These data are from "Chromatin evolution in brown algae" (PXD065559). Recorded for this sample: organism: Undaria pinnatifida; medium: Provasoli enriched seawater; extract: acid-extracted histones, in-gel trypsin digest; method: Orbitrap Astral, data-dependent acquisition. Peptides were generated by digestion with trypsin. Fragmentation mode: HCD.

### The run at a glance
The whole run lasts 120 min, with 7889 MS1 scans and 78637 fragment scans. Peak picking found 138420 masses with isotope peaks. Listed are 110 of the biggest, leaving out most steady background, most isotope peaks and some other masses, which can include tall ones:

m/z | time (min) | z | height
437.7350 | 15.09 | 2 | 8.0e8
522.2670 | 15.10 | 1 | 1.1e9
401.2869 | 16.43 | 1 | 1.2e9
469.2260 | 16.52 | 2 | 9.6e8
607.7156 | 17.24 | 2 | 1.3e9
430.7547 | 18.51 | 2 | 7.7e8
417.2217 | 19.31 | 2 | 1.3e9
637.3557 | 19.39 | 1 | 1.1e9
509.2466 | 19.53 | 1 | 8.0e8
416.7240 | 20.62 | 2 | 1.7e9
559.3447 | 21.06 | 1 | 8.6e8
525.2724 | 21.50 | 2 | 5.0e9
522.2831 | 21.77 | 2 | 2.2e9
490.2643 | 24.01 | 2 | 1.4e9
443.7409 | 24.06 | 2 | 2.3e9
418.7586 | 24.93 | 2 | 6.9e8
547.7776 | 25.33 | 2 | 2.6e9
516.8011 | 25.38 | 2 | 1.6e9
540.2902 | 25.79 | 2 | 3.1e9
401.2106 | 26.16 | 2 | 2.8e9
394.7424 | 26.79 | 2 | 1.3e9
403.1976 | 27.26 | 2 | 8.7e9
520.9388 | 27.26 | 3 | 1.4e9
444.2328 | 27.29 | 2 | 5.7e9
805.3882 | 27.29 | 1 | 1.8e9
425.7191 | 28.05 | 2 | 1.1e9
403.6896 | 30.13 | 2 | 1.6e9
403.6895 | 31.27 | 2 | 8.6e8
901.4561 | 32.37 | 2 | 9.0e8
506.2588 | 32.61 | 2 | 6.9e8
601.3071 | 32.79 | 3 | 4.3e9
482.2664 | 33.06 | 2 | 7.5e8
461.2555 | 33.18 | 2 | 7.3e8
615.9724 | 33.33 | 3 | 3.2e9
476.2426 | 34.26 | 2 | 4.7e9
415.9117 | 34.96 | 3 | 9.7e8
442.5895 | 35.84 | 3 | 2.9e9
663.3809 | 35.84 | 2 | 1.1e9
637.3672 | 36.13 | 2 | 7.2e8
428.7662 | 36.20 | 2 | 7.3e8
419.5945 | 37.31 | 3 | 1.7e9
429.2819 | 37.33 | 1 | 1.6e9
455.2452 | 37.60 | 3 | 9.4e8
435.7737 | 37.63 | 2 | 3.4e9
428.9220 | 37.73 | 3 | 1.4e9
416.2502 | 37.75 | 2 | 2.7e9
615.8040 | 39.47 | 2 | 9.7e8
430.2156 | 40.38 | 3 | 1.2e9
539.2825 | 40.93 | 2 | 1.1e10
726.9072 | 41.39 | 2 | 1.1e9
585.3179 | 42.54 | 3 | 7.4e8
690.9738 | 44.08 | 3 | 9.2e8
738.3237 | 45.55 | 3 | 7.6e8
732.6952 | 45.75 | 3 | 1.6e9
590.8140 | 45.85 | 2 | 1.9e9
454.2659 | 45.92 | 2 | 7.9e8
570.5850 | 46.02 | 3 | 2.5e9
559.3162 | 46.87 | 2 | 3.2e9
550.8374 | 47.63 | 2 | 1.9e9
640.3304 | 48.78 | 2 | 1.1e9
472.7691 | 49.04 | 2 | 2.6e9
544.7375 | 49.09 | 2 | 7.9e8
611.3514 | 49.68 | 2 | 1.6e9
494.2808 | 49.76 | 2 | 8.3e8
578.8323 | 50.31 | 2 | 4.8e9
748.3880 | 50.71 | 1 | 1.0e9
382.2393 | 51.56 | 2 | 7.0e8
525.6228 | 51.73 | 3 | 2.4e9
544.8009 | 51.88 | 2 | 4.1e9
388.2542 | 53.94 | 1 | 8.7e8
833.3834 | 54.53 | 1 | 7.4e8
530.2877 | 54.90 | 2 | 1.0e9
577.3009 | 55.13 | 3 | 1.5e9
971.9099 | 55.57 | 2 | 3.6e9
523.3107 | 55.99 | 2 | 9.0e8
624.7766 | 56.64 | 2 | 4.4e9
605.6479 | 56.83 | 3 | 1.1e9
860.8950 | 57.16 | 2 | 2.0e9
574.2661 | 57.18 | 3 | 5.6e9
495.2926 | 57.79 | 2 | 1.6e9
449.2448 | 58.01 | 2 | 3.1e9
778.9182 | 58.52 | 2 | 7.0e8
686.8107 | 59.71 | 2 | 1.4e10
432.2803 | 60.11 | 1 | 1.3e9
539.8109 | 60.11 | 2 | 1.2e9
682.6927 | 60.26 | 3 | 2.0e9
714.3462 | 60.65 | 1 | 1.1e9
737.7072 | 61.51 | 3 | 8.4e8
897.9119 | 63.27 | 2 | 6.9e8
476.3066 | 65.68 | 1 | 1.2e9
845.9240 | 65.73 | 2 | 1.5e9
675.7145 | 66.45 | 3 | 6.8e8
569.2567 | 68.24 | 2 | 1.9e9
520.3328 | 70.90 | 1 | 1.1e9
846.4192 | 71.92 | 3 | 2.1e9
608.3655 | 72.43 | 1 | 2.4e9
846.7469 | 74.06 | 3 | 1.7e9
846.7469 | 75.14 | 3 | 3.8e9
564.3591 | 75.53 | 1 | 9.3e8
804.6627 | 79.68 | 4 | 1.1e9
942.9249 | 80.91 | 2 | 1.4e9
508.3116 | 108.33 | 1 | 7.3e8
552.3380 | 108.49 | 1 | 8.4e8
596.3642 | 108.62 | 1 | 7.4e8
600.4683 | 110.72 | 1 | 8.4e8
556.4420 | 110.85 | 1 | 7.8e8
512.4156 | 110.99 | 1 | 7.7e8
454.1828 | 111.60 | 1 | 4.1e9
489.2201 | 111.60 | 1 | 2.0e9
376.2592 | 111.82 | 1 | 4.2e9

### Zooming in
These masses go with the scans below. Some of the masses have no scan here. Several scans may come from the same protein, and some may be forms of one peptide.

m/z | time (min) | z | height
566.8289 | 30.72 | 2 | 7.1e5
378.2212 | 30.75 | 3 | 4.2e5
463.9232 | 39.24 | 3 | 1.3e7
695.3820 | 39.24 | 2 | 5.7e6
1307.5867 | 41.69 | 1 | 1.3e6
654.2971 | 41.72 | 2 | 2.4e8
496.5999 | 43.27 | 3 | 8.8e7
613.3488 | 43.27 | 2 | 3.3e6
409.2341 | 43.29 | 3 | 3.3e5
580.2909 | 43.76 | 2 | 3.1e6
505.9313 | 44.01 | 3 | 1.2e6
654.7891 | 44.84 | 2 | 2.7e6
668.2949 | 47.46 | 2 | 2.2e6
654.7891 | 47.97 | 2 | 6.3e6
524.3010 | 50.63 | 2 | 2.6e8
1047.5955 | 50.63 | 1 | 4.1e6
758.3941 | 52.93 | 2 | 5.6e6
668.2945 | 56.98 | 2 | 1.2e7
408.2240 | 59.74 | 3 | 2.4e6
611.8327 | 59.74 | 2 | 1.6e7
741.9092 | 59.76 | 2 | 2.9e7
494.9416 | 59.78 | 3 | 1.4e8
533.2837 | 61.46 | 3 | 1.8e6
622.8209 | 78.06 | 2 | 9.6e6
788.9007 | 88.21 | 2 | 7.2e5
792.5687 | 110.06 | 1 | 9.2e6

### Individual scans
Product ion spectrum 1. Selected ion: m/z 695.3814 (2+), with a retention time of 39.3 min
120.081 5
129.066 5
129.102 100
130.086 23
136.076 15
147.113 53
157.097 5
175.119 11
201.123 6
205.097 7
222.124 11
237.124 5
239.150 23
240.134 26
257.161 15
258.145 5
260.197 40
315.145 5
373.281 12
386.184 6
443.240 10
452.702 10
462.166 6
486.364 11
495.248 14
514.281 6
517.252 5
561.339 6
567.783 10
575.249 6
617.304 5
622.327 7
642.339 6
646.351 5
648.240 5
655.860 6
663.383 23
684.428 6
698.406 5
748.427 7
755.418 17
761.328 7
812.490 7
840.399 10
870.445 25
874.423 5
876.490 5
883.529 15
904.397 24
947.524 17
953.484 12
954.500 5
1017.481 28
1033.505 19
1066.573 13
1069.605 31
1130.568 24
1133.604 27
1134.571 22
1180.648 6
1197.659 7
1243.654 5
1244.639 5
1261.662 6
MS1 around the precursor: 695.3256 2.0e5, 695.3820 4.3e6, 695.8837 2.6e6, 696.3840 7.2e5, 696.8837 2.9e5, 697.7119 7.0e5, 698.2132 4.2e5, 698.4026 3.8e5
Leading candidate: KQWAQM[Oxidation]DIIIK (0.99)
Interpreted peaks: 147.113 is y1 | 260.197 is y2 | 373.281 is y3 | 486.364 is y4 | 748.427 is y6 | 876.490 is y7 | 947.524 is y8 | 1133.604 is y9 | 1261.662 is y10 | 257.161 is b2 | 443.240 is b3 | 514.281 is b4 | 642.339 is b5 | 904.397 is b7 | 452.702 is b7(2+) | 1017.481 is b8 | 1130.568 is b9 | 1243.654 is b10 | 622.327 is b10(2+) | 129.102 is y1-H2O | 130.086 is y1-NH3 | 684.428 is y6-CH4SO | 812.490 is y7-CH4SO | 883.529 is y8-CH4SO | 1069.605 is y9-CH4SO | 1197.659 is y10-CH4SO | 1244.639 is y10-NH3 | 239.150 is b2-H2O | 240.134 is b2-NH3 | 386.184 is b6-H2O(2+) | 840.399 is b7-CH4SO | 953.484 is b8-CH4SO | 1066.573 is b9-CH4SO | 663.383 is precursor-CH4SO(2+) | 315.145 is int. QW | 462.166 is int. AQM[Oxidation]D

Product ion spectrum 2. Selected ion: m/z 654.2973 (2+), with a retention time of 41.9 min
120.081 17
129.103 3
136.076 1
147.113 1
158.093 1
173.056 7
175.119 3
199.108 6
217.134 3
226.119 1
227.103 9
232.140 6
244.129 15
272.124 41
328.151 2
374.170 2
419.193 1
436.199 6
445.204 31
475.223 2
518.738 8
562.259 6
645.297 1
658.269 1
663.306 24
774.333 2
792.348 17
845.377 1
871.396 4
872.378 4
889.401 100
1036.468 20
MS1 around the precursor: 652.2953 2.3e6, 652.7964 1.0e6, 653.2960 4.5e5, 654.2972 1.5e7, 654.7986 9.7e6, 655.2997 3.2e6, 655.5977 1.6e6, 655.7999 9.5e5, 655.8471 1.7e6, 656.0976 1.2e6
Leading candidate: DGVFPETSNEGR (0.99)
Interpreted peaks: 175.119 is y1 | 232.140 is y2 | 475.223 is y4 | 562.259 is y5 | 663.306 is y6 | 792.348 is y7 | 889.401 is y8 | 445.204 is y8(2+) | 1036.468 is y9 | 518.738 is y9(2+) | 173.056 is b2 | 272.124 is b3 | 419.193 is b4 | 158.093 is y1-NH3 | 774.333 is y7-H2O | 871.396 is y8-H2O | 872.378 is y8-NH3 | 436.199 is y8-H2O(2+) | 244.129 is a3 | 199.108 is int. PE-CO | 227.103 is int. PE | 328.151 is int. PET | 374.170 is int. FPE | 658.269 is int. PETSNE | 120.081 is Imm-F

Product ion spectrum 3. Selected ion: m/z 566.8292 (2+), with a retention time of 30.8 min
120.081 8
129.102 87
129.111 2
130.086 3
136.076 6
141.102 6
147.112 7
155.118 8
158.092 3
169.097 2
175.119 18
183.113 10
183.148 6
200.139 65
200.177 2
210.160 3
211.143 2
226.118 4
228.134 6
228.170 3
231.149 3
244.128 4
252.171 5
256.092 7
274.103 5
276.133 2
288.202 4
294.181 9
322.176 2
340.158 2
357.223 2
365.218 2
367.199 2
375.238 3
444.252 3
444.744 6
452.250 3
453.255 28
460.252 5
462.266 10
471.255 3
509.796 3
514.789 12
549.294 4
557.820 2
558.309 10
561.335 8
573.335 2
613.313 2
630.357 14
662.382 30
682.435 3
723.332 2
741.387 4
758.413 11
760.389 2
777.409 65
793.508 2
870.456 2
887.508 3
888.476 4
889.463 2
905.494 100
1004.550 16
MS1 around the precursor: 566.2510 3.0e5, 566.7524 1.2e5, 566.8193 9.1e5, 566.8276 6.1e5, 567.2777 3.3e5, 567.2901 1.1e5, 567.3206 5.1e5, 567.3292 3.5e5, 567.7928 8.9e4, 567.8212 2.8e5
Leading candidate: KVFQGIGVER (0.99)
Interpreted peaks: 175.119 is y1 | 460.252 is y4 | 573.335 is y5 | 630.357 is y6 | 758.413 is y7 | 1004.550 is y9 | 228.170 is b2 | 375.238 is b3 | 158.092 is y1-NH3 | 741.387 is y7-NH3 | 210.160 is b2-H2O | 211.143 is b2-NH3 | 471.255 is b9-NH3(2+) | 200.177 is a2 | 557.820 is precursor-H2O(2+) | 558.309 is precursor-NH3(2+) | 228.134 is int. GIG | 120.081 is Imm-F

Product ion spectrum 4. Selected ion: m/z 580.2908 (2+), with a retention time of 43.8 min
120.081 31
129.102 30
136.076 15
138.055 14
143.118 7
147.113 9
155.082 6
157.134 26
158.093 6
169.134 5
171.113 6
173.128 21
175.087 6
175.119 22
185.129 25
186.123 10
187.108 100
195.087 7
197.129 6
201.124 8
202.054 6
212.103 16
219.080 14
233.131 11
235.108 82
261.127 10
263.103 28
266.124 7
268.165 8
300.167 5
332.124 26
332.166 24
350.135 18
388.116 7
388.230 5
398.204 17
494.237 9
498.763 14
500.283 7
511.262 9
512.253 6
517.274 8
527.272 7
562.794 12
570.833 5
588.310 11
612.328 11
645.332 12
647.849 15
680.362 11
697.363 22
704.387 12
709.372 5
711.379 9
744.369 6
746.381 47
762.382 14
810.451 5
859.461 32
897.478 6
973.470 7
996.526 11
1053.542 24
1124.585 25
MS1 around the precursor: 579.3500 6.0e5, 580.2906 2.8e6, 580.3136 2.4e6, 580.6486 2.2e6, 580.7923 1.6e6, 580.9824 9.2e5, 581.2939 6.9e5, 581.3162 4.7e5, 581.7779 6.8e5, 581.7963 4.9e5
Leading candidate: DFSIGKNPNPA (0.99)
Interpreted peaks: 187.108 is y2 | 398.204 is y4 | 697.363 is y7 | 810.451 is y8 | 897.478 is y9 | 263.103 is b2 | 350.135 is b3 | 762.382 is b7 | 973.470 is b9 | 332.124 is b3-H2O | 744.369 is b7-H2O | 235.108 is a2 | 300.167 is int. GKN | 120.081 is Imm-F

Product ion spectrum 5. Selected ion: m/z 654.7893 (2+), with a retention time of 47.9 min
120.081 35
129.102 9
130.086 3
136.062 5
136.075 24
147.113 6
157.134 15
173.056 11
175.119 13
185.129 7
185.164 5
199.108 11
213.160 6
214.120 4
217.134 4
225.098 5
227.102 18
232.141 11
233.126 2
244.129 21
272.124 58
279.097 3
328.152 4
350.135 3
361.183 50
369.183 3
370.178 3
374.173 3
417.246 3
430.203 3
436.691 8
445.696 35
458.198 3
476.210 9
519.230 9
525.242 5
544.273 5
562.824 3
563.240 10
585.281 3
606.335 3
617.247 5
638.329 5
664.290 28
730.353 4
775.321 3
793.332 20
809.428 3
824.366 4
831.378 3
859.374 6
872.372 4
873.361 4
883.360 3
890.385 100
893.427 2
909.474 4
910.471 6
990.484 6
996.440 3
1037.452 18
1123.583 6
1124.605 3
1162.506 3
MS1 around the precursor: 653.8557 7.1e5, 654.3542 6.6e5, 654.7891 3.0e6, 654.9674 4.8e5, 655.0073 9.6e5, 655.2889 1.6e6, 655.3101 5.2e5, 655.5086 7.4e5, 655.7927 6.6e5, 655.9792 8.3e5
Relative to scan 2, this peptide measures about 0.98 Da heavier. Recurring here: scan 2's b2, b3, y1 and y2. Moved by the same mass: scan 2's y4 to 476.210, y5 to 563.240, y6 to 664.290, y7 to 793.332, y8 to 890.385.
Leading candidate: DGVFPETSN[Deamidated]EGR (0.99)
Interpreted peaks: 175.119 is y1 | 232.141 is y2 | 361.183 is y3 | 476.210 is y4 | 563.240 is y5 | 664.290 is y6 | 793.332 is y7 | 890.385 is y8 | 445.696 is y8(2+) | 1037.452 is y9 | 519.230 is y9(2+) | 173.056 is b2 | 272.124 is b3 | 458.198 is y4-H2O | 775.321 is y7-H2O | 872.372 is y8-H2O | 873.361 is y8-NH3 | 436.691 is y8-H2O(2+) | 244.129 is a3 | 199.108 is int. PE-CO | 227.102 is int. PE | 328.152 is int. PET | 374.173 is int. FPE | 120.081 is Imm-F

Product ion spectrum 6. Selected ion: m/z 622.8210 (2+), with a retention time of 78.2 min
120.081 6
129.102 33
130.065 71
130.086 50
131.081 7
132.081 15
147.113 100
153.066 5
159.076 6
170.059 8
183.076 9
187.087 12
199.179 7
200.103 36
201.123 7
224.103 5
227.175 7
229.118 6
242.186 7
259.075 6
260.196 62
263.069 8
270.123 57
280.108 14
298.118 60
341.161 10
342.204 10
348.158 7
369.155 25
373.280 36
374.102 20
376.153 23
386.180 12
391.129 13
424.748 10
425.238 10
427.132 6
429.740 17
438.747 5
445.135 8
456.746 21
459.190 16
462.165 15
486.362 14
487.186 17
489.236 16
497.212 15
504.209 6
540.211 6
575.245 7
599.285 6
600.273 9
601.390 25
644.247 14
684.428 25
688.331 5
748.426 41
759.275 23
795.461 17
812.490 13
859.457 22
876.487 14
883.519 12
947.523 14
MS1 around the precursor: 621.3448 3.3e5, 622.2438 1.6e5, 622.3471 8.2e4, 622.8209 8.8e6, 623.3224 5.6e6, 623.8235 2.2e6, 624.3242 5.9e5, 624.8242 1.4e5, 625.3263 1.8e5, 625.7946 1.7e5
Against scan 1, the neutral mass is about 145.12 Da lighter. Recurring here: that scan's y1, y2, y3, y4, y6, y7 and y8. Moved by the same mass: that scan's b3 to 298.118 (b2 here), b4 to 369.155 (b3 here), b5 to 497.212 (b4 here), b7 to 759.275 (b6 here).
Leading candidate: [Gln->pyro-Glu]-QWAQM[Oxidation]DIIIK (0.99)
Interpreted peaks: 147.113 is y1 | 260.196 is y2 | 373.280 is y3 | 486.362 is y4 | 601.390 is y5 | 748.426 is y6 | 876.487 is y7 | 438.747 is y7(2+) | 947.523 is y8 | 298.118 is b2 | 369.155 is b3 | 497.212 is b4 | 644.247 is b5 | 759.275 is b6 | 129.102 is y1-H2O | 130.086 is y1-NH3 | 242.186 is y2-H2O | 684.428 is y6-CH4SO | 812.490 is y7-CH4SO | 859.457 is y7-NH3 | 429.740 is y7-H2O(2+) | 883.519 is y8-CH4SO | 280.108 is b2-H2O | 270.123 is a2 | 341.161 is a3 | 199.179 is int. II-CO | 200.103 is int. AQ | 201.123 is int. DI-CO | 227.175 is int. II | 229.118 is int. DI | 263.069 is int. M[Oxidation]D | 342.204 is int. DII | 376.153 is int. M[Oxidation]DI | 386.180 is int. WAQ | 391.129 is int. QM[Oxidation]D | 462.165 is int. AQM[Oxidation]D | 489.236 is int. M[Oxidation]DII | 504.209 is int. QM[Oxidation]DI

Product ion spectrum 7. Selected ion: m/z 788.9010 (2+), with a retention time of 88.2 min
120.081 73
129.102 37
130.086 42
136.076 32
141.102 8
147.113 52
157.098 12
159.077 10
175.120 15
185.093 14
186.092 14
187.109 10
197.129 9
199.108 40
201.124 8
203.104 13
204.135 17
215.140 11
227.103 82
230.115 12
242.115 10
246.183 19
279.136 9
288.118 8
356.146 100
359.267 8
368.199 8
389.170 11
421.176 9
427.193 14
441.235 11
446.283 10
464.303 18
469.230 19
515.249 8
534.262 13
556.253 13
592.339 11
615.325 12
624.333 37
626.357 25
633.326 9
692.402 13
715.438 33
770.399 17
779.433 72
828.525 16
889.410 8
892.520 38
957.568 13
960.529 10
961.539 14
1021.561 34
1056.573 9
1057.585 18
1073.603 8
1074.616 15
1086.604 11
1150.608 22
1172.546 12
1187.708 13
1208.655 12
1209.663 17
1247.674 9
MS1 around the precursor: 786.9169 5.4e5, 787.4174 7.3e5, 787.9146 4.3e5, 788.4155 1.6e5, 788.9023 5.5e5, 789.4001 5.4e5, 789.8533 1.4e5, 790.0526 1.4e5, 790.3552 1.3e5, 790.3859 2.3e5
Leading candidate: [Gln->pyro-Glu]-QFAPEEISSM[Oxidation]VLVK (0.99)
Interpreted peaks: 147.113 is y1 | 246.183 is y2 | 359.267 is y3 | 692.402 is y6 | 779.433 is y7 | 892.520 is y8 | 1021.561 is y9 | 1150.608 is y10 | 1247.674 is y11 | 624.333 is y11(2+) | 427.193 is b4 | 129.102 is y1-H2O | 130.086 is y1-NH3 | 715.438 is y7-CH4SO | 828.525 is y8-CH4SO | 957.568 is y9-CH4SO | 1086.604 is y10-CH4SO | 615.325 is y11-H2O(2+) | 356.146 is int. PEE | 421.176 is int. SSM[Oxidation]V | 469.230 is int. PEEI | 120.081 is Imm-F

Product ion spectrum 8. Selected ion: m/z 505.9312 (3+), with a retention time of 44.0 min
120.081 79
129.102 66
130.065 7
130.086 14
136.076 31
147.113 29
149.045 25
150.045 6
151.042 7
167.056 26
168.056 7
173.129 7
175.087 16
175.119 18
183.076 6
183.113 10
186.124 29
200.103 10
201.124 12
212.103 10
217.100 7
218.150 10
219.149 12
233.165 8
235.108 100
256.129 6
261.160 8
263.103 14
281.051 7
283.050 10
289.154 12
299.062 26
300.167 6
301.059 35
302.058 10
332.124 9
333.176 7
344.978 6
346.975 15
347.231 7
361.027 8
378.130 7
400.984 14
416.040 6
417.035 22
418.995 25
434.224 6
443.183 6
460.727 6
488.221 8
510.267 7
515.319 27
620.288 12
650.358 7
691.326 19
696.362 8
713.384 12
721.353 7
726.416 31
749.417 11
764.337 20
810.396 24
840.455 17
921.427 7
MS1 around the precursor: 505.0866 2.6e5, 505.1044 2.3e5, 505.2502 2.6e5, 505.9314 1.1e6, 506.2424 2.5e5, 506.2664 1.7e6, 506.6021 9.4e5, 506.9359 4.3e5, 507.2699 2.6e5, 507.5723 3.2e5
Leading candidate: DFS[Formyl]IGKNPNPASIK (0.40); DFSIGK[Formyl]NPNPASIK (0.25); [Formyl]-DFSIGKNPNPASIK (0.20)
Interpreted peaks for the first candidate: 147.113 is y1 | 347.231 is y3 | 515.319 is y5 | 726.416 is y7 | 840.455 is y8 | 263.103 is b2 | 378.130 is b3 | 129.102 is y1-H2O | 130.086 is y1-NH3 | 201.124 is y4-NH3(2+) | 620.288 is b12-NH3(2+) | 235.108 is a2 | 256.129 is int. PAS | 300.167 is int. GKN | 120.081 is Imm-F

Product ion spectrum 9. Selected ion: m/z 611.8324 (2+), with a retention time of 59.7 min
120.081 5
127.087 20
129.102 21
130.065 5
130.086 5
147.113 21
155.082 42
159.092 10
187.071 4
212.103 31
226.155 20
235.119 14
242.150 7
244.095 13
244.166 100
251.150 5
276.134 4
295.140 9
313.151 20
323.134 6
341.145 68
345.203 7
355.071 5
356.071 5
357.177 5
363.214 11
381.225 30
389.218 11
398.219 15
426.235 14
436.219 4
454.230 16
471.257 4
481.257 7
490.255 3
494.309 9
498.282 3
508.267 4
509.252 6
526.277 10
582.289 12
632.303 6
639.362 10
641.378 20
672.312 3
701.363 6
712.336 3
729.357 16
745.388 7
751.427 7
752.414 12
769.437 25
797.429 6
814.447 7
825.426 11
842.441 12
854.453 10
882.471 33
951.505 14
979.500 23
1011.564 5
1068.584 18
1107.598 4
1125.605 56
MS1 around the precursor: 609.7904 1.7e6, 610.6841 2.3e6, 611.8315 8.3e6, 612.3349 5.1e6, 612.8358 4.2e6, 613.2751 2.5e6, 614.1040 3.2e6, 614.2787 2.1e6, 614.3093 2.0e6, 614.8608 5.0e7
Leading candidate: PGGEIQFLHPK (0.99)
Interpreted peaks: 147.113 is y1 | 244.166 is y2 | 381.225 is y3 | 494.309 is y4 | 641.378 is y5 | 769.437 is y6 | 1011.564 is y8 | 1068.584 is y9 | 1125.605 is y10 | 155.082 is b2 | 212.103 is b3 | 341.145 is b4 | 454.230 is b5 | 582.289 is b6 | 729.357 is b7 | 842.441 is b8 | 979.500 is b9 | 490.255 is b9(2+) | 129.102 is y1-H2O | 130.086 is y1-NH3 | 226.155 is y2-H2O | 363.214 is y3-H2O | 752.414 is y6-NH3 | 526.277 is y9-NH3(2+) | 1107.598 is y10-H2O | 323.134 is b4-H2O | 436.219 is b5-H2O | 712.336 is b7-NH3 | 127.087 is a2 | 313.151 is a4 | 426.235 is a5 | 701.363 is a7 | 814.447 is a8 | 951.505 is a9 | 187.071 is int. GE | 235.119 is int. HP | 242.150 is int. IQ | 244.095 is int. GGE | 251.150 is int. LH | 276.134 is int. QF | 357.177 is int. GGEI | 389.218 is int. IQF | 398.219 is int. FLH | 120.081 is Imm-F

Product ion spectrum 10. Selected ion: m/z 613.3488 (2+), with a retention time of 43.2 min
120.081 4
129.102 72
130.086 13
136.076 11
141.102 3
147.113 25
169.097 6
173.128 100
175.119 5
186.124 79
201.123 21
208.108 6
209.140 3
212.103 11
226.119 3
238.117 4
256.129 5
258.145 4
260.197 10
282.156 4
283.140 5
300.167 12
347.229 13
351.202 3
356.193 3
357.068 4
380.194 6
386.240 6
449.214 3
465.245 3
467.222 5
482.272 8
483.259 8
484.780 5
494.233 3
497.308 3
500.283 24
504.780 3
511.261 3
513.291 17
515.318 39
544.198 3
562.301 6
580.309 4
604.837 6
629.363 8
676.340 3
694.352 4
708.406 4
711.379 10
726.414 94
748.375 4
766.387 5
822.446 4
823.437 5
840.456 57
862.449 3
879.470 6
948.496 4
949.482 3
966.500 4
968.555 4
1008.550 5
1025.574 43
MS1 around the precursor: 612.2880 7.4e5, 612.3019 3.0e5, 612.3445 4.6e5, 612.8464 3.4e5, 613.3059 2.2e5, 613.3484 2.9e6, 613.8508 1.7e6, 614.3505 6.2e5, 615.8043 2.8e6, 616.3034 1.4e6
Leading candidate: SIGKNPNPASIK (0.99)
Interpreted peaks: 147.113 is y1 | 260.197 is y2 | 347.229 is y3 | 515.318 is y5 | 629.363 is y6 | 726.414 is y7 | 840.456 is y8 | 968.555 is y9 | 484.780 is y9(2+) | 1025.574 is y10 | 513.291 is y10(2+) | 201.123 is b2 | 258.145 is b3 | 386.240 is b4 | 500.283 is b5 | 711.379 is b7 | 356.193 is b7(2+) | 879.470 is b9 | 966.500 is b10 | 129.102 is y1-H2O | 130.086 is y1-NH3 | 497.308 is y5-H2O | 708.406 is y7-H2O | 822.446 is y8-H2O | 823.437 is y8-NH3 | 1008.550 is y10-NH3 | 504.780 is y10-NH3(2+) | 482.272 is b5-H2O | 483.259 is b5-NH3 | 580.309 is b6-NH3 | 694.352 is b7-NH3 | 862.449 is b9-NH3 | 948.496 is b10-H2O | 949.482 is b10-NH3 | 173.128 is a2 | 604.837 is precursor-NH3(2+) | 141.102 is int. PA-CO | 169.097 is int. PA | 186.124 is int. GK | 212.103 is int. NP | 238.117 is int. PAS-H2O | 256.129 is int. PAS | 283.140 is int. NPA | 300.167 is int. GKN | 380.194 is int. PNPA | 467.222 is int. PNPAS

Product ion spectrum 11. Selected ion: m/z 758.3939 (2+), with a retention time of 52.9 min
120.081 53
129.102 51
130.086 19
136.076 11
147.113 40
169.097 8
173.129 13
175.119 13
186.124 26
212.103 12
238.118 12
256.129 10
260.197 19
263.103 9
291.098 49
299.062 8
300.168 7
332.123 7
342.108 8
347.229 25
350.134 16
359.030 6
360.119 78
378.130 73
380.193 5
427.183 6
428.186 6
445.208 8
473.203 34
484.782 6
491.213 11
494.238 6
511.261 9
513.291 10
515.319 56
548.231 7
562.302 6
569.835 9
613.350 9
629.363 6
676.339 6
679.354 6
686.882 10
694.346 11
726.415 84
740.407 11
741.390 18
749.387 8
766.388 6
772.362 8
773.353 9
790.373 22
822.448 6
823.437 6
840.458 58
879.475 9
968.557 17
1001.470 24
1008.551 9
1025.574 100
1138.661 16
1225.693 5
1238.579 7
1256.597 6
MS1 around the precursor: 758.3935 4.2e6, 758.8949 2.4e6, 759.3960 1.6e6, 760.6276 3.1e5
Relative to scan 10, the neutral mass is about 290.09 Da heavier. Shared peaks include scan 10's y5, y6, y7, y8, y9, y9(2+), y10 and y10(2+). Shifted by that mass: scan 10's b2 to 491.213 (b4 here), b3 to 548.231 (b5 here), b5 to 790.373 (b7 here), b7 to 1001.470 (b9 here), b10 to 1256.597 (b12 here).
Leading candidate: [Formyl]-DFSIGKNPNPASIK (0.90)
Interpreted peaks: 147.113 is y1 | 260.197 is y2 | 347.229 is y3 | 515.319 is y5 | 629.363 is y6 | 726.415 is y7 | 840.458 is y8 | 968.557 is y9 | 484.782 is y9(2+) | 1025.574 is y10 | 513.291 is y10(2+) | 1138.661 is y11 | 569.835 is y11(2+) | 1225.693 is y12 | 613.350 is y12(2+) | 686.882 is y13(2+) | 291.098 is b2 | 378.130 is b3 | 491.213 is b4 | 548.231 is b5 | 790.373 is b7 | 1001.470 is b9 | 1256.597 is b12 | 129.102 is y1-H2O | 130.086 is y1-NH3 | 822.448 is y8-H2O | 823.437 is y8-NH3 | 1008.551 is y10-NH3 | 360.119 is b3-H2O | 473.203 is b4-H2O | 772.362 is b7-H2O | 773.353 is b7-NH3 | 1238.579 is b12-H2O | 263.103 is a2 | 350.134 is a3 | 749.387 is precursor-H2O(2+) | 169.097 is int. PA | 186.124 is int. GK | 212.103 is int. NP | 238.118 is int. PAS-H2O | 256.129 is int. PAS | 300.168 is int. GKN | 380.193 is int. PNPA | 120.081 is Imm-F

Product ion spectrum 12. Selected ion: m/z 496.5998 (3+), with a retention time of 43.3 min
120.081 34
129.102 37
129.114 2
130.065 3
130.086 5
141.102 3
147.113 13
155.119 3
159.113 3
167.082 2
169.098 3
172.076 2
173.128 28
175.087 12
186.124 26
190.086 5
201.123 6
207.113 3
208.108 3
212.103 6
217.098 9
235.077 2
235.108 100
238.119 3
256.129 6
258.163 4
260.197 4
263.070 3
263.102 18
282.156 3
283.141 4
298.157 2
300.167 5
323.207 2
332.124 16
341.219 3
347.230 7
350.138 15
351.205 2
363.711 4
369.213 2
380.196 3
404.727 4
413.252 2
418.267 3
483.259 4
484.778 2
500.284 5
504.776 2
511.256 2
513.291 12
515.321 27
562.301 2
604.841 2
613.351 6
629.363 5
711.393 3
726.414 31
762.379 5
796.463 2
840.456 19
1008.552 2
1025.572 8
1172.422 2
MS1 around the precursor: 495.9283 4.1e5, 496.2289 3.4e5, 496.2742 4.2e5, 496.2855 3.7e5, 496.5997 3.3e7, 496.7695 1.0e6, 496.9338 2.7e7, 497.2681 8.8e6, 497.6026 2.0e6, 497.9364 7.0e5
Relative to scan 11, this peptide measures about 28.00 Da lighter. The peaks in common include scan 11's y5, y6, y7, y8, y9(2+), y10, y10(2+) and y12(2+). Moved by the same mass: scan 11's b2 to 263.102, b3 to 350.138, b7 to 762.379.
Leading candidate: DFSIGKNPNPASIK (0.99)
Interpreted peaks: 147.113 is y1 | 260.197 is y2 | 347.230 is y3 | 418.267 is y4 | 515.321 is y5 | 258.163 is y5(2+) | 629.363 is y6 | 726.414 is y7 | 363.711 is y7(2+) | 840.456 is y8 | 484.778 is y9(2+) | 1025.572 is y10 | 513.291 is y10(2+) | 613.351 is y12(2+) | 263.102 is b2 | 350.138 is b3 | 762.379 is b7 | 129.102 is y1-H2O | 130.086 is y1-NH3 | 201.123 is y4-NH3(2+) | 1008.552 is y10-NH3 | 504.776 is y10-NH3(2+) | 604.841 is y12-NH3(2+) | 332.124 is b3-H2O | 235.108 is a2 | 141.102 is int. PA-CO | 169.098 is int. PA | 186.124 is int. GK | 212.103 is int. NP | 238.119 is int. PAS-H2O | 256.129 is int. PAS | 283.141 is int. NPA | 300.167 is int. GKN | 369.213 is int. PASI | 380.196 is int. PNPA | 413.252 is int. IGKN | 120.081 is Imm-F

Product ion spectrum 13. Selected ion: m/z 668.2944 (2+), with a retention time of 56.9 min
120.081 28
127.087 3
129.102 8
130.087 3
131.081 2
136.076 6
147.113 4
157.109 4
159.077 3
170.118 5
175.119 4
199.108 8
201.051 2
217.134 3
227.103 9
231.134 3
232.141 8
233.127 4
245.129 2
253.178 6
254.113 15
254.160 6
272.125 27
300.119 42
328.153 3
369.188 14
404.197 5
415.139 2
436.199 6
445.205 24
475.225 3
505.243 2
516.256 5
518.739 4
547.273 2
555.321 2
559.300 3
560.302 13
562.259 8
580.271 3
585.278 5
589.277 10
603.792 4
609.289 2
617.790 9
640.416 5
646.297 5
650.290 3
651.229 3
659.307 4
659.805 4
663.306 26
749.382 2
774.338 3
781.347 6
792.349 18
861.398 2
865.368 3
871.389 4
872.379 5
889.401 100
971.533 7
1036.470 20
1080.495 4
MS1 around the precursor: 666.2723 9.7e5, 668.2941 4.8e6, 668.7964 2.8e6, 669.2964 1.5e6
Against scan 2, this peptide measures about 27.99 Da heavier. The peaks in common include scan 2's y4, y5, y6, y7, y8, y8(2+), y9 and y9(2+). Shifted by that mass: that scan's b2 to 201.051, b3 to 300.119.
Leading candidate: [Formyl]-DGVFPETSNEGR (0.85)
Interpreted peaks: 175.119 is y1 | 232.141 is y2 | 475.225 is y4 | 562.259 is y5 | 663.306 is y6 | 792.349 is y7 | 889.401 is y8 | 445.205 is y8(2+) | 1036.470 is y9 | 518.739 is y9(2+) | 201.051 is b2 | 300.119 is b3 | 774.338 is b7 | 157.109 is y1-H2O | 871.389 is y8-H2O | 872.379 is y8-NH3 | 436.199 is y8-H2O(2+) | 272.125 is a3 | 199.108 is int. PE-CO | 217.134 is int. FP-CO | 227.103 is int. PE | 245.129 is int. FP | 328.153 is int. PET | 120.081 is Imm-F

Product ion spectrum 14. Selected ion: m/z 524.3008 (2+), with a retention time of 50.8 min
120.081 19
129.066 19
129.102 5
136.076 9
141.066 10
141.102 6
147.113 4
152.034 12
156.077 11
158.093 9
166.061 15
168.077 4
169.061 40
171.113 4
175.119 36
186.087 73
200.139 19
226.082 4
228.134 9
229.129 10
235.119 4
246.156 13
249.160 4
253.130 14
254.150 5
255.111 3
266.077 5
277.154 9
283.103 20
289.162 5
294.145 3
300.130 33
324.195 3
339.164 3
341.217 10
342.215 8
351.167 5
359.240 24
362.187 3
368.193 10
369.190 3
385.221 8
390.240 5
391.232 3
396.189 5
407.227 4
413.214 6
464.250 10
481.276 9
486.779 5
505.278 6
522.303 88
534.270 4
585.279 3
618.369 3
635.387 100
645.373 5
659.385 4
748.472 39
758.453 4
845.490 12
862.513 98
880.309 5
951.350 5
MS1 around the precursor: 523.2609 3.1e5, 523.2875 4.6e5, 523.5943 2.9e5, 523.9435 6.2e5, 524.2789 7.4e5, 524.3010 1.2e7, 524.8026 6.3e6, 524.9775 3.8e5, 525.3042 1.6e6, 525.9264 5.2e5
Leading candidate: GQNLLYLAR (0.99)
Interpreted peaks: 175.119 is y1 | 246.156 is y2 | 359.240 is y3 | 522.303 is y4 | 635.387 is y5 | 748.472 is y6 | 862.513 is y7 | 186.087 is b2 | 300.130 is b3 | 413.214 is b4 | 229.129 is y2-NH3 | 342.215 is y3-NH3 | 505.278 is y4-NH3 | 845.490 is y7-NH3 | 168.077 is b2-H2O | 169.061 is b2-NH3 | 283.103 is b3-NH3 | 396.189 is b4-NH3 | 158.093 is a2 | 385.221 is a4 | 200.139 is int. NL-CO | 228.134 is int. NL | 249.160 is int. LY-CO | 277.154 is int. LY | 341.217 is int. NLL | 390.240 is int. LLY | 136.076 is Imm-Y

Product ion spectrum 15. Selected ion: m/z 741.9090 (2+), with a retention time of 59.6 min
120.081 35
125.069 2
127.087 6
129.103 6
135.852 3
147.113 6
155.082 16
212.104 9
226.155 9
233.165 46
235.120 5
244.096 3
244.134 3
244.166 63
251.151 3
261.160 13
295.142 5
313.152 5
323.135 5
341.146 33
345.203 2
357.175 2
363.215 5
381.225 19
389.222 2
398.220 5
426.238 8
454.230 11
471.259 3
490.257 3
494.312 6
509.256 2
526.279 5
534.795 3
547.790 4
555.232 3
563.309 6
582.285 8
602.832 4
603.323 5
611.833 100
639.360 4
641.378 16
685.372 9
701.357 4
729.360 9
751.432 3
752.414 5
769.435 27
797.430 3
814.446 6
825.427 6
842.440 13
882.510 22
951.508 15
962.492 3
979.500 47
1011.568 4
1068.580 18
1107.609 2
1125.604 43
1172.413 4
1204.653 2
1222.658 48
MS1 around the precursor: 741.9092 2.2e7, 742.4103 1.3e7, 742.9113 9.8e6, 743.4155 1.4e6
Relative to scan 9, this peptide measures about 260.15 Da heavier. The two peak together, so the shorter may have broken off the longer in the ion source. Shared peaks include scan 9's y2, y3, y4, y5, y6, y8, y9 and y10. Shifted by that mass: that scan's b6 to 842.440 (b8 here).
Leading candidate: IFPGGEIQFLHPK (0.99)
Interpreted peaks: 147.113 is y1 | 244.166 is y2 | 381.225 is y3 | 494.312 is y4 | 641.378 is y5 | 769.435 is y6 | 882.510 is y7 | 1011.568 is y8 | 1068.580 is y9 | 534.795 is y9(2+) | 1125.604 is y10 | 563.309 is y10(2+) | 1222.658 is y11 | 611.833 is y11(2+) | 685.372 is y12(2+) | 261.160 is b2 | 842.440 is b8 | 129.103 is y1-H2O | 226.155 is y2-H2O | 363.215 is y3-H2O | 752.414 is y6-NH3 | 526.279 is y9-NH3(2+) | 1107.609 is y10-H2O | 1204.653 is y11-H2O | 602.832 is y11-H2O(2+) | 603.323 is y11-NH3(2+) | 825.427 is b8-NH3 | 233.165 is a2 | 814.446 is a8 | 127.087 is int. PG-CO | 155.082 is int. PG | 212.104 is int. PGG | 235.120 is int. HP | 251.151 is int. LH | 341.146 is int. PGGE | 357.175 is int. GGEI | 389.222 is int. IQF | 398.220 is int. FLH | 454.230 is int. PGGEI | 582.285 is int. PGGEIQ | 120.081 is Imm-F

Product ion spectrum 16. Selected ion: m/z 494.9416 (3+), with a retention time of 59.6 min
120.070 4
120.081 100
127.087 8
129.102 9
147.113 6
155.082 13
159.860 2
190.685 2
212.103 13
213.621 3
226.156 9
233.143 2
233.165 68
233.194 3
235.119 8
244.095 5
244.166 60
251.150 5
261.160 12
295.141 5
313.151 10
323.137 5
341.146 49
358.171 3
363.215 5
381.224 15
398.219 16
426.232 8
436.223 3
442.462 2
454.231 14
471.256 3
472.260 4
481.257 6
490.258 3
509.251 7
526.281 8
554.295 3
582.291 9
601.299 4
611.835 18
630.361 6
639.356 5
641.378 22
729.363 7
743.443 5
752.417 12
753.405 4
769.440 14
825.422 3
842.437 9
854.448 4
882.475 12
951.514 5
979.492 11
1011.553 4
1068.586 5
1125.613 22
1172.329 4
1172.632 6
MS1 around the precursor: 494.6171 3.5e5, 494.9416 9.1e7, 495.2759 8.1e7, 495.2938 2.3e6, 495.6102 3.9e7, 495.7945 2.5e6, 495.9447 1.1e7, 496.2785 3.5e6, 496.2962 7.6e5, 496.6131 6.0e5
Same neutral mass as scan 15, in a different charge state and at about the same time. Recurring here: that scan's y2, y3, y5, y6, y8, y9, y10 and y11(2+).
Leading candidate: IFPGGEIQFLHPK (0.99)
Interpreted peaks: 147.113 is y1 | 244.166 is y2 | 381.224 is y3 | 641.378 is y5 | 769.440 is y6 | 1011.553 is y8 | 1068.586 is y9 | 1125.613 is y10 | 611.835 is y11(2+) | 261.160 is b2 | 472.260 is b5 | 601.299 is b6 | 842.437 is b8 | 129.102 is y1-H2O | 226.156 is y2-H2O | 363.215 is y3-H2O | 752.417 is y6-NH3 | 526.281 is y9-NH3(2+) | 554.295 is y10-H2O(2+) | 825.422 is b8-NH3 | 233.165 is a2 | 127.087 is int. PG-CO | 155.082 is int. PG | 212.103 is int. PGG | 235.119 is int. HP | 244.095 is int. GGE | 251.150 is int. LH | 341.146 is int. PGGE | 398.219 is int. FLH | 454.231 is int. PGGEI | 582.291 is int. PGGEIQ | 120.081 is Imm-F

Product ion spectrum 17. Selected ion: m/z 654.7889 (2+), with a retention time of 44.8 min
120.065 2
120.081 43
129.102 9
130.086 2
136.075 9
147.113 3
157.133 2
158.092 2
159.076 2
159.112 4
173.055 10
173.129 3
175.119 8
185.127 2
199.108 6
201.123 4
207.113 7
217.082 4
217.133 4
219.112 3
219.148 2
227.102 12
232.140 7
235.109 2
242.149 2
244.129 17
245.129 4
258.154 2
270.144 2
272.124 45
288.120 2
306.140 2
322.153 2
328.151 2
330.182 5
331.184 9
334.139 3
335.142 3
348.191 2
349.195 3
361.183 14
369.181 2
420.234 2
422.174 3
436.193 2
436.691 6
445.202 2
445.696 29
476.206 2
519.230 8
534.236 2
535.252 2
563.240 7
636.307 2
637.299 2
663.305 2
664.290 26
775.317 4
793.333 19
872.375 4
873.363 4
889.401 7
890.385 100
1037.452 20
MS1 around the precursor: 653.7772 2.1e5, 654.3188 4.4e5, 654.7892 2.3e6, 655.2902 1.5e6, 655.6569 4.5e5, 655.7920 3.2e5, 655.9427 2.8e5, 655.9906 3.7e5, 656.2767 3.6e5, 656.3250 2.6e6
The same precursor as scan 5, but 3 min earlier. Recurring here: that scan's y4, y5, y6, y7, y8, y8(2+), y9 and y9(2+).
Leading candidate: DGVFPETSN[Deamidated]EGR (0.99)
Interpreted peaks: 175.119 is y1 | 232.140 is y2 | 361.183 is y3 | 476.206 is y4 | 563.240 is y5 | 664.290 is y6 | 793.333 is y7 | 890.385 is y8 | 445.696 is y8(2+) | 1037.452 is y9 | 519.230 is y9(2+) | 173.055 is b2 | 272.124 is b3 | 158.092 is y1-NH3 | 775.317 is y7-H2O | 872.375 is y8-H2O | 873.363 is y8-NH3 | 436.691 is y8-H2O(2+) | 244.129 is a3 | 199.108 is int. PE-CO | 217.133 is int. FP-CO | 227.102 is int. PE | 245.129 is int. FP | 328.151 is int. PET | 120.081 is Imm-F

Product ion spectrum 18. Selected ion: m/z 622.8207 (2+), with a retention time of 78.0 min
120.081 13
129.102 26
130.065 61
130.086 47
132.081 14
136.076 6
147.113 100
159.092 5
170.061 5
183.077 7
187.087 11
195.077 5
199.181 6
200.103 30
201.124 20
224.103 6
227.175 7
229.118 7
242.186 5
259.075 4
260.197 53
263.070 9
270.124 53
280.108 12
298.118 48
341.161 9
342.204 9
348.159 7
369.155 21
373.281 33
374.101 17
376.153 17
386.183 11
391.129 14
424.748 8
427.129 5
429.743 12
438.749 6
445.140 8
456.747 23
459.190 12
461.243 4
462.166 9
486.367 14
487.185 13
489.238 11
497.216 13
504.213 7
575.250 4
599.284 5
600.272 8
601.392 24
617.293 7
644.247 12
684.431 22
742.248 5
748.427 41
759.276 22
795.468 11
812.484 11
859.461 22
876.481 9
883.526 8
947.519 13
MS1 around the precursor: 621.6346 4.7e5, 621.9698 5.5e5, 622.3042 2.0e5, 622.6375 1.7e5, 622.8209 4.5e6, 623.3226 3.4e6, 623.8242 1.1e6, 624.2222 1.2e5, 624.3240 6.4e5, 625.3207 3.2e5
The same precursor as scan 6 and at about the same time. The peaks in common include scan 6's y2, y3, y4, y5, y6, y7, y7(2+) and y8.
Leading candidate: [Gln->pyro-Glu]-QWAQM[Oxidation]DIIIK (0.99)
Interpreted peaks: 147.113 is y1 | 260.197 is y2 | 373.281 is y3 | 486.367 is y4 | 601.392 is y5 | 748.427 is y6 | 876.481 is y7 | 438.749 is y7(2+) | 947.519 is y8 | 298.118 is b2 | 369.155 is b3 | 497.216 is b4 | 644.247 is b5 | 759.276 is b6 | 129.102 is y1-H2O | 130.086 is y1-NH3 | 242.186 is y2-H2O | 684.431 is y6-CH4SO | 812.484 is y7-CH4SO | 859.461 is y7-NH3 | 429.743 is y7-H2O(2+) | 883.526 is y8-CH4SO | 280.108 is b2-H2O | 742.248 is b6-NH3 | 270.124 is a2 | 341.161 is a3 | 199.181 is int. II-CO | 200.103 is int. AQ | 201.124 is int. DI-CO | 227.175 is int. II | 229.118 is int. DI | 263.070 is int. M[Oxidation]D | 342.204 is int. DII | 376.153 is int. M[Oxidation]DI | 386.183 is int. WAQ | 391.129 is int. QM[Oxidation]D | 462.166 is int. AQM[Oxidation]D | 489.238 is int. M[Oxidation]DII | 504.213 is int. QM[Oxidation]DI | 159.092 is Imm-W

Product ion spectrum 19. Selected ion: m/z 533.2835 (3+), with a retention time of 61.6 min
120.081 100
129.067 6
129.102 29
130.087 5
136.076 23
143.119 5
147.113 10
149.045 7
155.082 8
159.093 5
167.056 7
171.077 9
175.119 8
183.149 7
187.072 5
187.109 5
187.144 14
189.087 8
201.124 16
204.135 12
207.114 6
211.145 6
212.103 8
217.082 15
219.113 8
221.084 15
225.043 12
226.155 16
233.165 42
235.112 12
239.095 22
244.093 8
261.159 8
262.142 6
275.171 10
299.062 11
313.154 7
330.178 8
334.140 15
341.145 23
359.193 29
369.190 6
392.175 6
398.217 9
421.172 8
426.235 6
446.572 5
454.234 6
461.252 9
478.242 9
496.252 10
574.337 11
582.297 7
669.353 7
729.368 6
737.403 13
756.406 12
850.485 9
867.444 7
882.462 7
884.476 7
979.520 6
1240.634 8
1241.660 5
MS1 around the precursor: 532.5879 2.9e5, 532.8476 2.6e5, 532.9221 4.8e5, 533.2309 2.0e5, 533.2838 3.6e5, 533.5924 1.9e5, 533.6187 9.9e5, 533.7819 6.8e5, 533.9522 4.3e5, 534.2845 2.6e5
Relative to scan 15, this peptide measures about 115.03 Da heavier. Shared peaks include that scan's b2. Moved by the same mass: scan 15's y1 to 262.142 (y2 here), y2 to 359.193 (y3 here), y3 to 496.252 (y4 here), y5 to 756.406 (y6 here), y6 to 884.476 (y7 here).
Leading candidate: IFPGGEIQFLHPKD (0.99)
Interpreted peaks: 262.142 is y2 | 359.193 is y3 | 496.252 is y4 | 756.406 is y6 | 884.476 is y7 | 1240.634 is y11 | 669.353 is y12(2+) | 261.159 is b2 | 478.242 is y4-H2O | 867.444 is y7-NH3 | 979.520 is y8-H2O | 233.165 is a2 | 212.103 is int. PGG | 244.093 is int. GGE | 341.145 is int. PGGE | 398.217 is int. FLH | 120.081 is Imm-F

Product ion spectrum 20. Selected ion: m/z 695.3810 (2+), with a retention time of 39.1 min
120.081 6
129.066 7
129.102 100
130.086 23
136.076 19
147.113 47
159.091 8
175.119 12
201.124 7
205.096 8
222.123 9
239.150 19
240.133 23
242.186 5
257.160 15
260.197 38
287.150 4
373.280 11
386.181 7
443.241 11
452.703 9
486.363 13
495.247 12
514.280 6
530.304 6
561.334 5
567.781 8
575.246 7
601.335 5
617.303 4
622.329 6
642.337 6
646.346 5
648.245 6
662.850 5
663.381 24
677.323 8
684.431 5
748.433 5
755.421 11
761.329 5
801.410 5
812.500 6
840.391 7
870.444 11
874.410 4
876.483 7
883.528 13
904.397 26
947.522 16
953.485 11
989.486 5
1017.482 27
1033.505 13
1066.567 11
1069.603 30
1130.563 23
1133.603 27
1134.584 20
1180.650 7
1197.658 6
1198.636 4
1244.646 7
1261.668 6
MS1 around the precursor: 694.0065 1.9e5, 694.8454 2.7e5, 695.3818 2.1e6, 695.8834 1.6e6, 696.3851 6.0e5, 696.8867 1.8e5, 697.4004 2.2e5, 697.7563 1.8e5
Same precursor as scan 1 and at about the same time. Recurring here: scan 1's y2, y3, y4, y6, y7, y8, y9 and y10.
Leading candidate: KQWAQM[Oxidation]DIIIK (0.99)
Interpreted peaks: 147.113 is y1 | 260.197 is y2 | 373.280 is y3 | 486.363 is y4 | 748.433 is y6 | 876.483 is y7 | 947.522 is y8 | 1133.603 is y9 | 1261.668 is y10 | 257.160 is b2 | 443.241 is b3 | 514.280 is b4 | 642.337 is b5 | 904.397 is b7 | 452.703 is b7(2+) | 1017.482 is b8 | 1130.563 is b9 | 622.329 is b10(2+) | 129.102 is y1-H2O | 130.086 is y1-NH3 | 242.186 is y2-H2O | 684.431 is y6-CH4SO | 883.528 is y8-CH4SO | 1069.603 is y9-CH4SO | 1197.658 is y10-CH4SO | 1244.646 is y10-NH3 | 239.150 is b2-H2O | 240.133 is b2-NH3 | 386.181 is b6-H2O(2+) | 953.485 is b8-CH4SO | 1066.567 is b9-CH4SO | 989.486 is a8 | 663.381 is precursor-CH4SO(2+) | 159.091 is Imm-W

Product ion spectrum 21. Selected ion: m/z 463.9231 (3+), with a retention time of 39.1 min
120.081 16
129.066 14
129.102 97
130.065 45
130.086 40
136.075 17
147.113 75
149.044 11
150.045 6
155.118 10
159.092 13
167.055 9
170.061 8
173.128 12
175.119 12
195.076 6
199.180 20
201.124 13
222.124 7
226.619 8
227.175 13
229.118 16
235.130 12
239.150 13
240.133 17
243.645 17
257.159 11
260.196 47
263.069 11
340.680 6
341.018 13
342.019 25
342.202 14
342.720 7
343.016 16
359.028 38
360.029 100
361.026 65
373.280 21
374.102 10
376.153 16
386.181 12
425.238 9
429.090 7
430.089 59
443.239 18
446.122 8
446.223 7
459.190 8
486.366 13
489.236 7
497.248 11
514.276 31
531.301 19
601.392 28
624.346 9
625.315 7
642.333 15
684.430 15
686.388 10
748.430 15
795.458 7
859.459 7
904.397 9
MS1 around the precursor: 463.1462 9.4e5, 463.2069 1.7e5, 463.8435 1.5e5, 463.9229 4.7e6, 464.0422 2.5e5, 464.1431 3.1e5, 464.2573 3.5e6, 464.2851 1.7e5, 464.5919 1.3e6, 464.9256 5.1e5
The same neutral mass as scan 20, at another charge and at about the same time. Shared peaks include scan 20's b4, b5, b7, y1, y2, y3, y4 and y6.
Leading candidate: KQWAQM[Oxidation]DIIIK (0.99)
Interpreted peaks: 147.113 is y1 | 260.196 is y2 | 373.280 is y3 | 486.366 is y4 | 601.392 is y5 | 748.430 is y6 | 257.159 is b2 | 443.239 is b3 | 222.124 is b3(2+) | 514.276 is b4 | 642.333 is b5 | 904.397 is b7 | 129.102 is y1-H2O | 130.086 is y1-NH3 | 684.430 is y6-CH4SO | 859.459 is y7-NH3 | 239.150 is b2-H2O | 240.133 is b2-NH3 | 120.081 is b2-H2O(2+) | 497.248 is b4-NH3 | 625.315 is b5-NH3 | 386.181 is b6-H2O(2+) | 342.202 is int. DII | 376.153 is int. M[Oxidation]DI | 489.236 is int. M[Oxidation]DII | 159.092 is Imm-W

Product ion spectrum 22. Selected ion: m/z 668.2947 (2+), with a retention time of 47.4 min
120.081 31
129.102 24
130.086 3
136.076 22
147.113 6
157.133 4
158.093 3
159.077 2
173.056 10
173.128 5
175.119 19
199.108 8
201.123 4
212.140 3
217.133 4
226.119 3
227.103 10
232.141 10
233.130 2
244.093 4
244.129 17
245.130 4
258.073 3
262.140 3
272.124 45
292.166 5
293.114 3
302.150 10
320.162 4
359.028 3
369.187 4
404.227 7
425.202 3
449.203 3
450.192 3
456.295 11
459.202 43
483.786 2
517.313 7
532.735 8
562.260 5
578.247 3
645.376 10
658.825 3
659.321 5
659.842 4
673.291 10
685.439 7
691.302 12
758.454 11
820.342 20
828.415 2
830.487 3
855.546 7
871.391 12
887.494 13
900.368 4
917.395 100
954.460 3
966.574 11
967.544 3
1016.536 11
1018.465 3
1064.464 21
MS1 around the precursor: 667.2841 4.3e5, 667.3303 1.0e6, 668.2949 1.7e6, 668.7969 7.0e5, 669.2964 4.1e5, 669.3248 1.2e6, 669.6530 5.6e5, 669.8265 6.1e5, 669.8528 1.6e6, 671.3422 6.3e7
The same precursor as scan 13, but 10 min earlier. A modification may sit on another residue here, which would move the fragments between the two sites. Shared peaks include scan 13's y1, y2 and y5.
Leading candidate: DGVFPET[Formyl]SNEGR (0.85)
Interpreted peaks: 175.119 is y1 | 232.141 is y2 | 562.260 is y5 | 691.302 is y6 | 820.342 is y7 | 917.395 is y8 | 459.202 is y8(2+) | 1064.464 is y9 | 532.735 is y9(2+) | 173.056 is b2 | 272.124 is b3 | 158.093 is y1-NH3 | 673.291 is y6-H2O | 900.368 is y8-NH3 | 450.192 is y8-H2O(2+) | 244.129 is a3 | 199.108 is int. PE-CO | 217.133 is int. FP-CO | 227.103 is int. PE | 244.093 is int. NE | 245.130 is int. FP | 120.081 is Imm-F

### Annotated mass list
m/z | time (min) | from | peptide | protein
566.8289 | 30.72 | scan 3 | KVFQGIGVER | rpl19
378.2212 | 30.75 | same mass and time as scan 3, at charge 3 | KVFQGIGVER | rpl19
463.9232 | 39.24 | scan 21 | KQWAQM[Oxidation]DIIIK | atpF
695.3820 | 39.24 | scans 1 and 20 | KQWAQM[Oxidation]DIIIK | atpF
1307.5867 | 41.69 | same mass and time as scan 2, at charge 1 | DGVFPETSNEGR | psaD
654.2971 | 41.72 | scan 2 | DGVFPETSNEGR | psaD
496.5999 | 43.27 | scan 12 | DFSIGKNPNPASIK | psaD
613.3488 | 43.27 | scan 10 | SIGKNPNPASIK | psaD
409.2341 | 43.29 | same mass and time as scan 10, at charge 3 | SIGKNPNPASIK | psaD
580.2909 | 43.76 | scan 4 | DFSIGKNPNPA | psaD
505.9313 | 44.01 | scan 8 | DFS[Formyl]IGKNPNPASIK (site uncertain) | psaD
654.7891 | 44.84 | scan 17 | DGVFPETSN[Deamidated]EGR | psaD
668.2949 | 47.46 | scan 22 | DGVFPET[Formyl]SNEGR | psaD
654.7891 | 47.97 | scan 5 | DGVFPETSN[Deamidated]EGR | psaD
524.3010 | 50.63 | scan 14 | GQNLLYLAR | psaD
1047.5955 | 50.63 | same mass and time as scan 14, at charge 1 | GQNLLYLAR | psaD
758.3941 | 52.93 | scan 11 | [Formyl]-DFSIGKNPNPASIK | psaD
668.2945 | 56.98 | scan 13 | [Formyl]-DGVFPETSNEGR | psaD
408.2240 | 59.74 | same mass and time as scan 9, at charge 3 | PGGEIQFLHPK | psaD
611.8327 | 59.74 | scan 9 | PGGEIQFLHPK | psaD
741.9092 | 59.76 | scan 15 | IFPGGEIQFLHPK | psaD
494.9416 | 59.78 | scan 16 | IFPGGEIQFLHPK | psaD
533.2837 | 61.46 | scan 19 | IFPGGEIQFLHPKD | psaD
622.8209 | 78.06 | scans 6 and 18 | [Gln->pyro-Glu]-QWAQM[Oxidation]DIIIK | atpF
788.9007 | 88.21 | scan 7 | [Gln->pyro-Glu]-QFAPEEISSM[Oxidation]VLVK | Heat shock protein 70 (B6VD12)
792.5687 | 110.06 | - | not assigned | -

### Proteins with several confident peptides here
- Scans 1, 6, 18, 20 and 21: 2 peptides of ATP synthase CF0 subunit B (atpF, A0A6B7IIW8, Scytosiphon promiscuus). These scans cover residues 79-89 of its 174 residues.
- Scans 2, 4, 5, 8, 9, 10, 11, 12, 13, 14, 15, 16, 17, 19 and 22: 8 peptides of Photosystem I reaction center subunit II (psaD, A0A6B7ILQ9, Scytosiphon promiscuus). These scans cover residues 54-62, 86-110 and 117-130 of its 132 residues.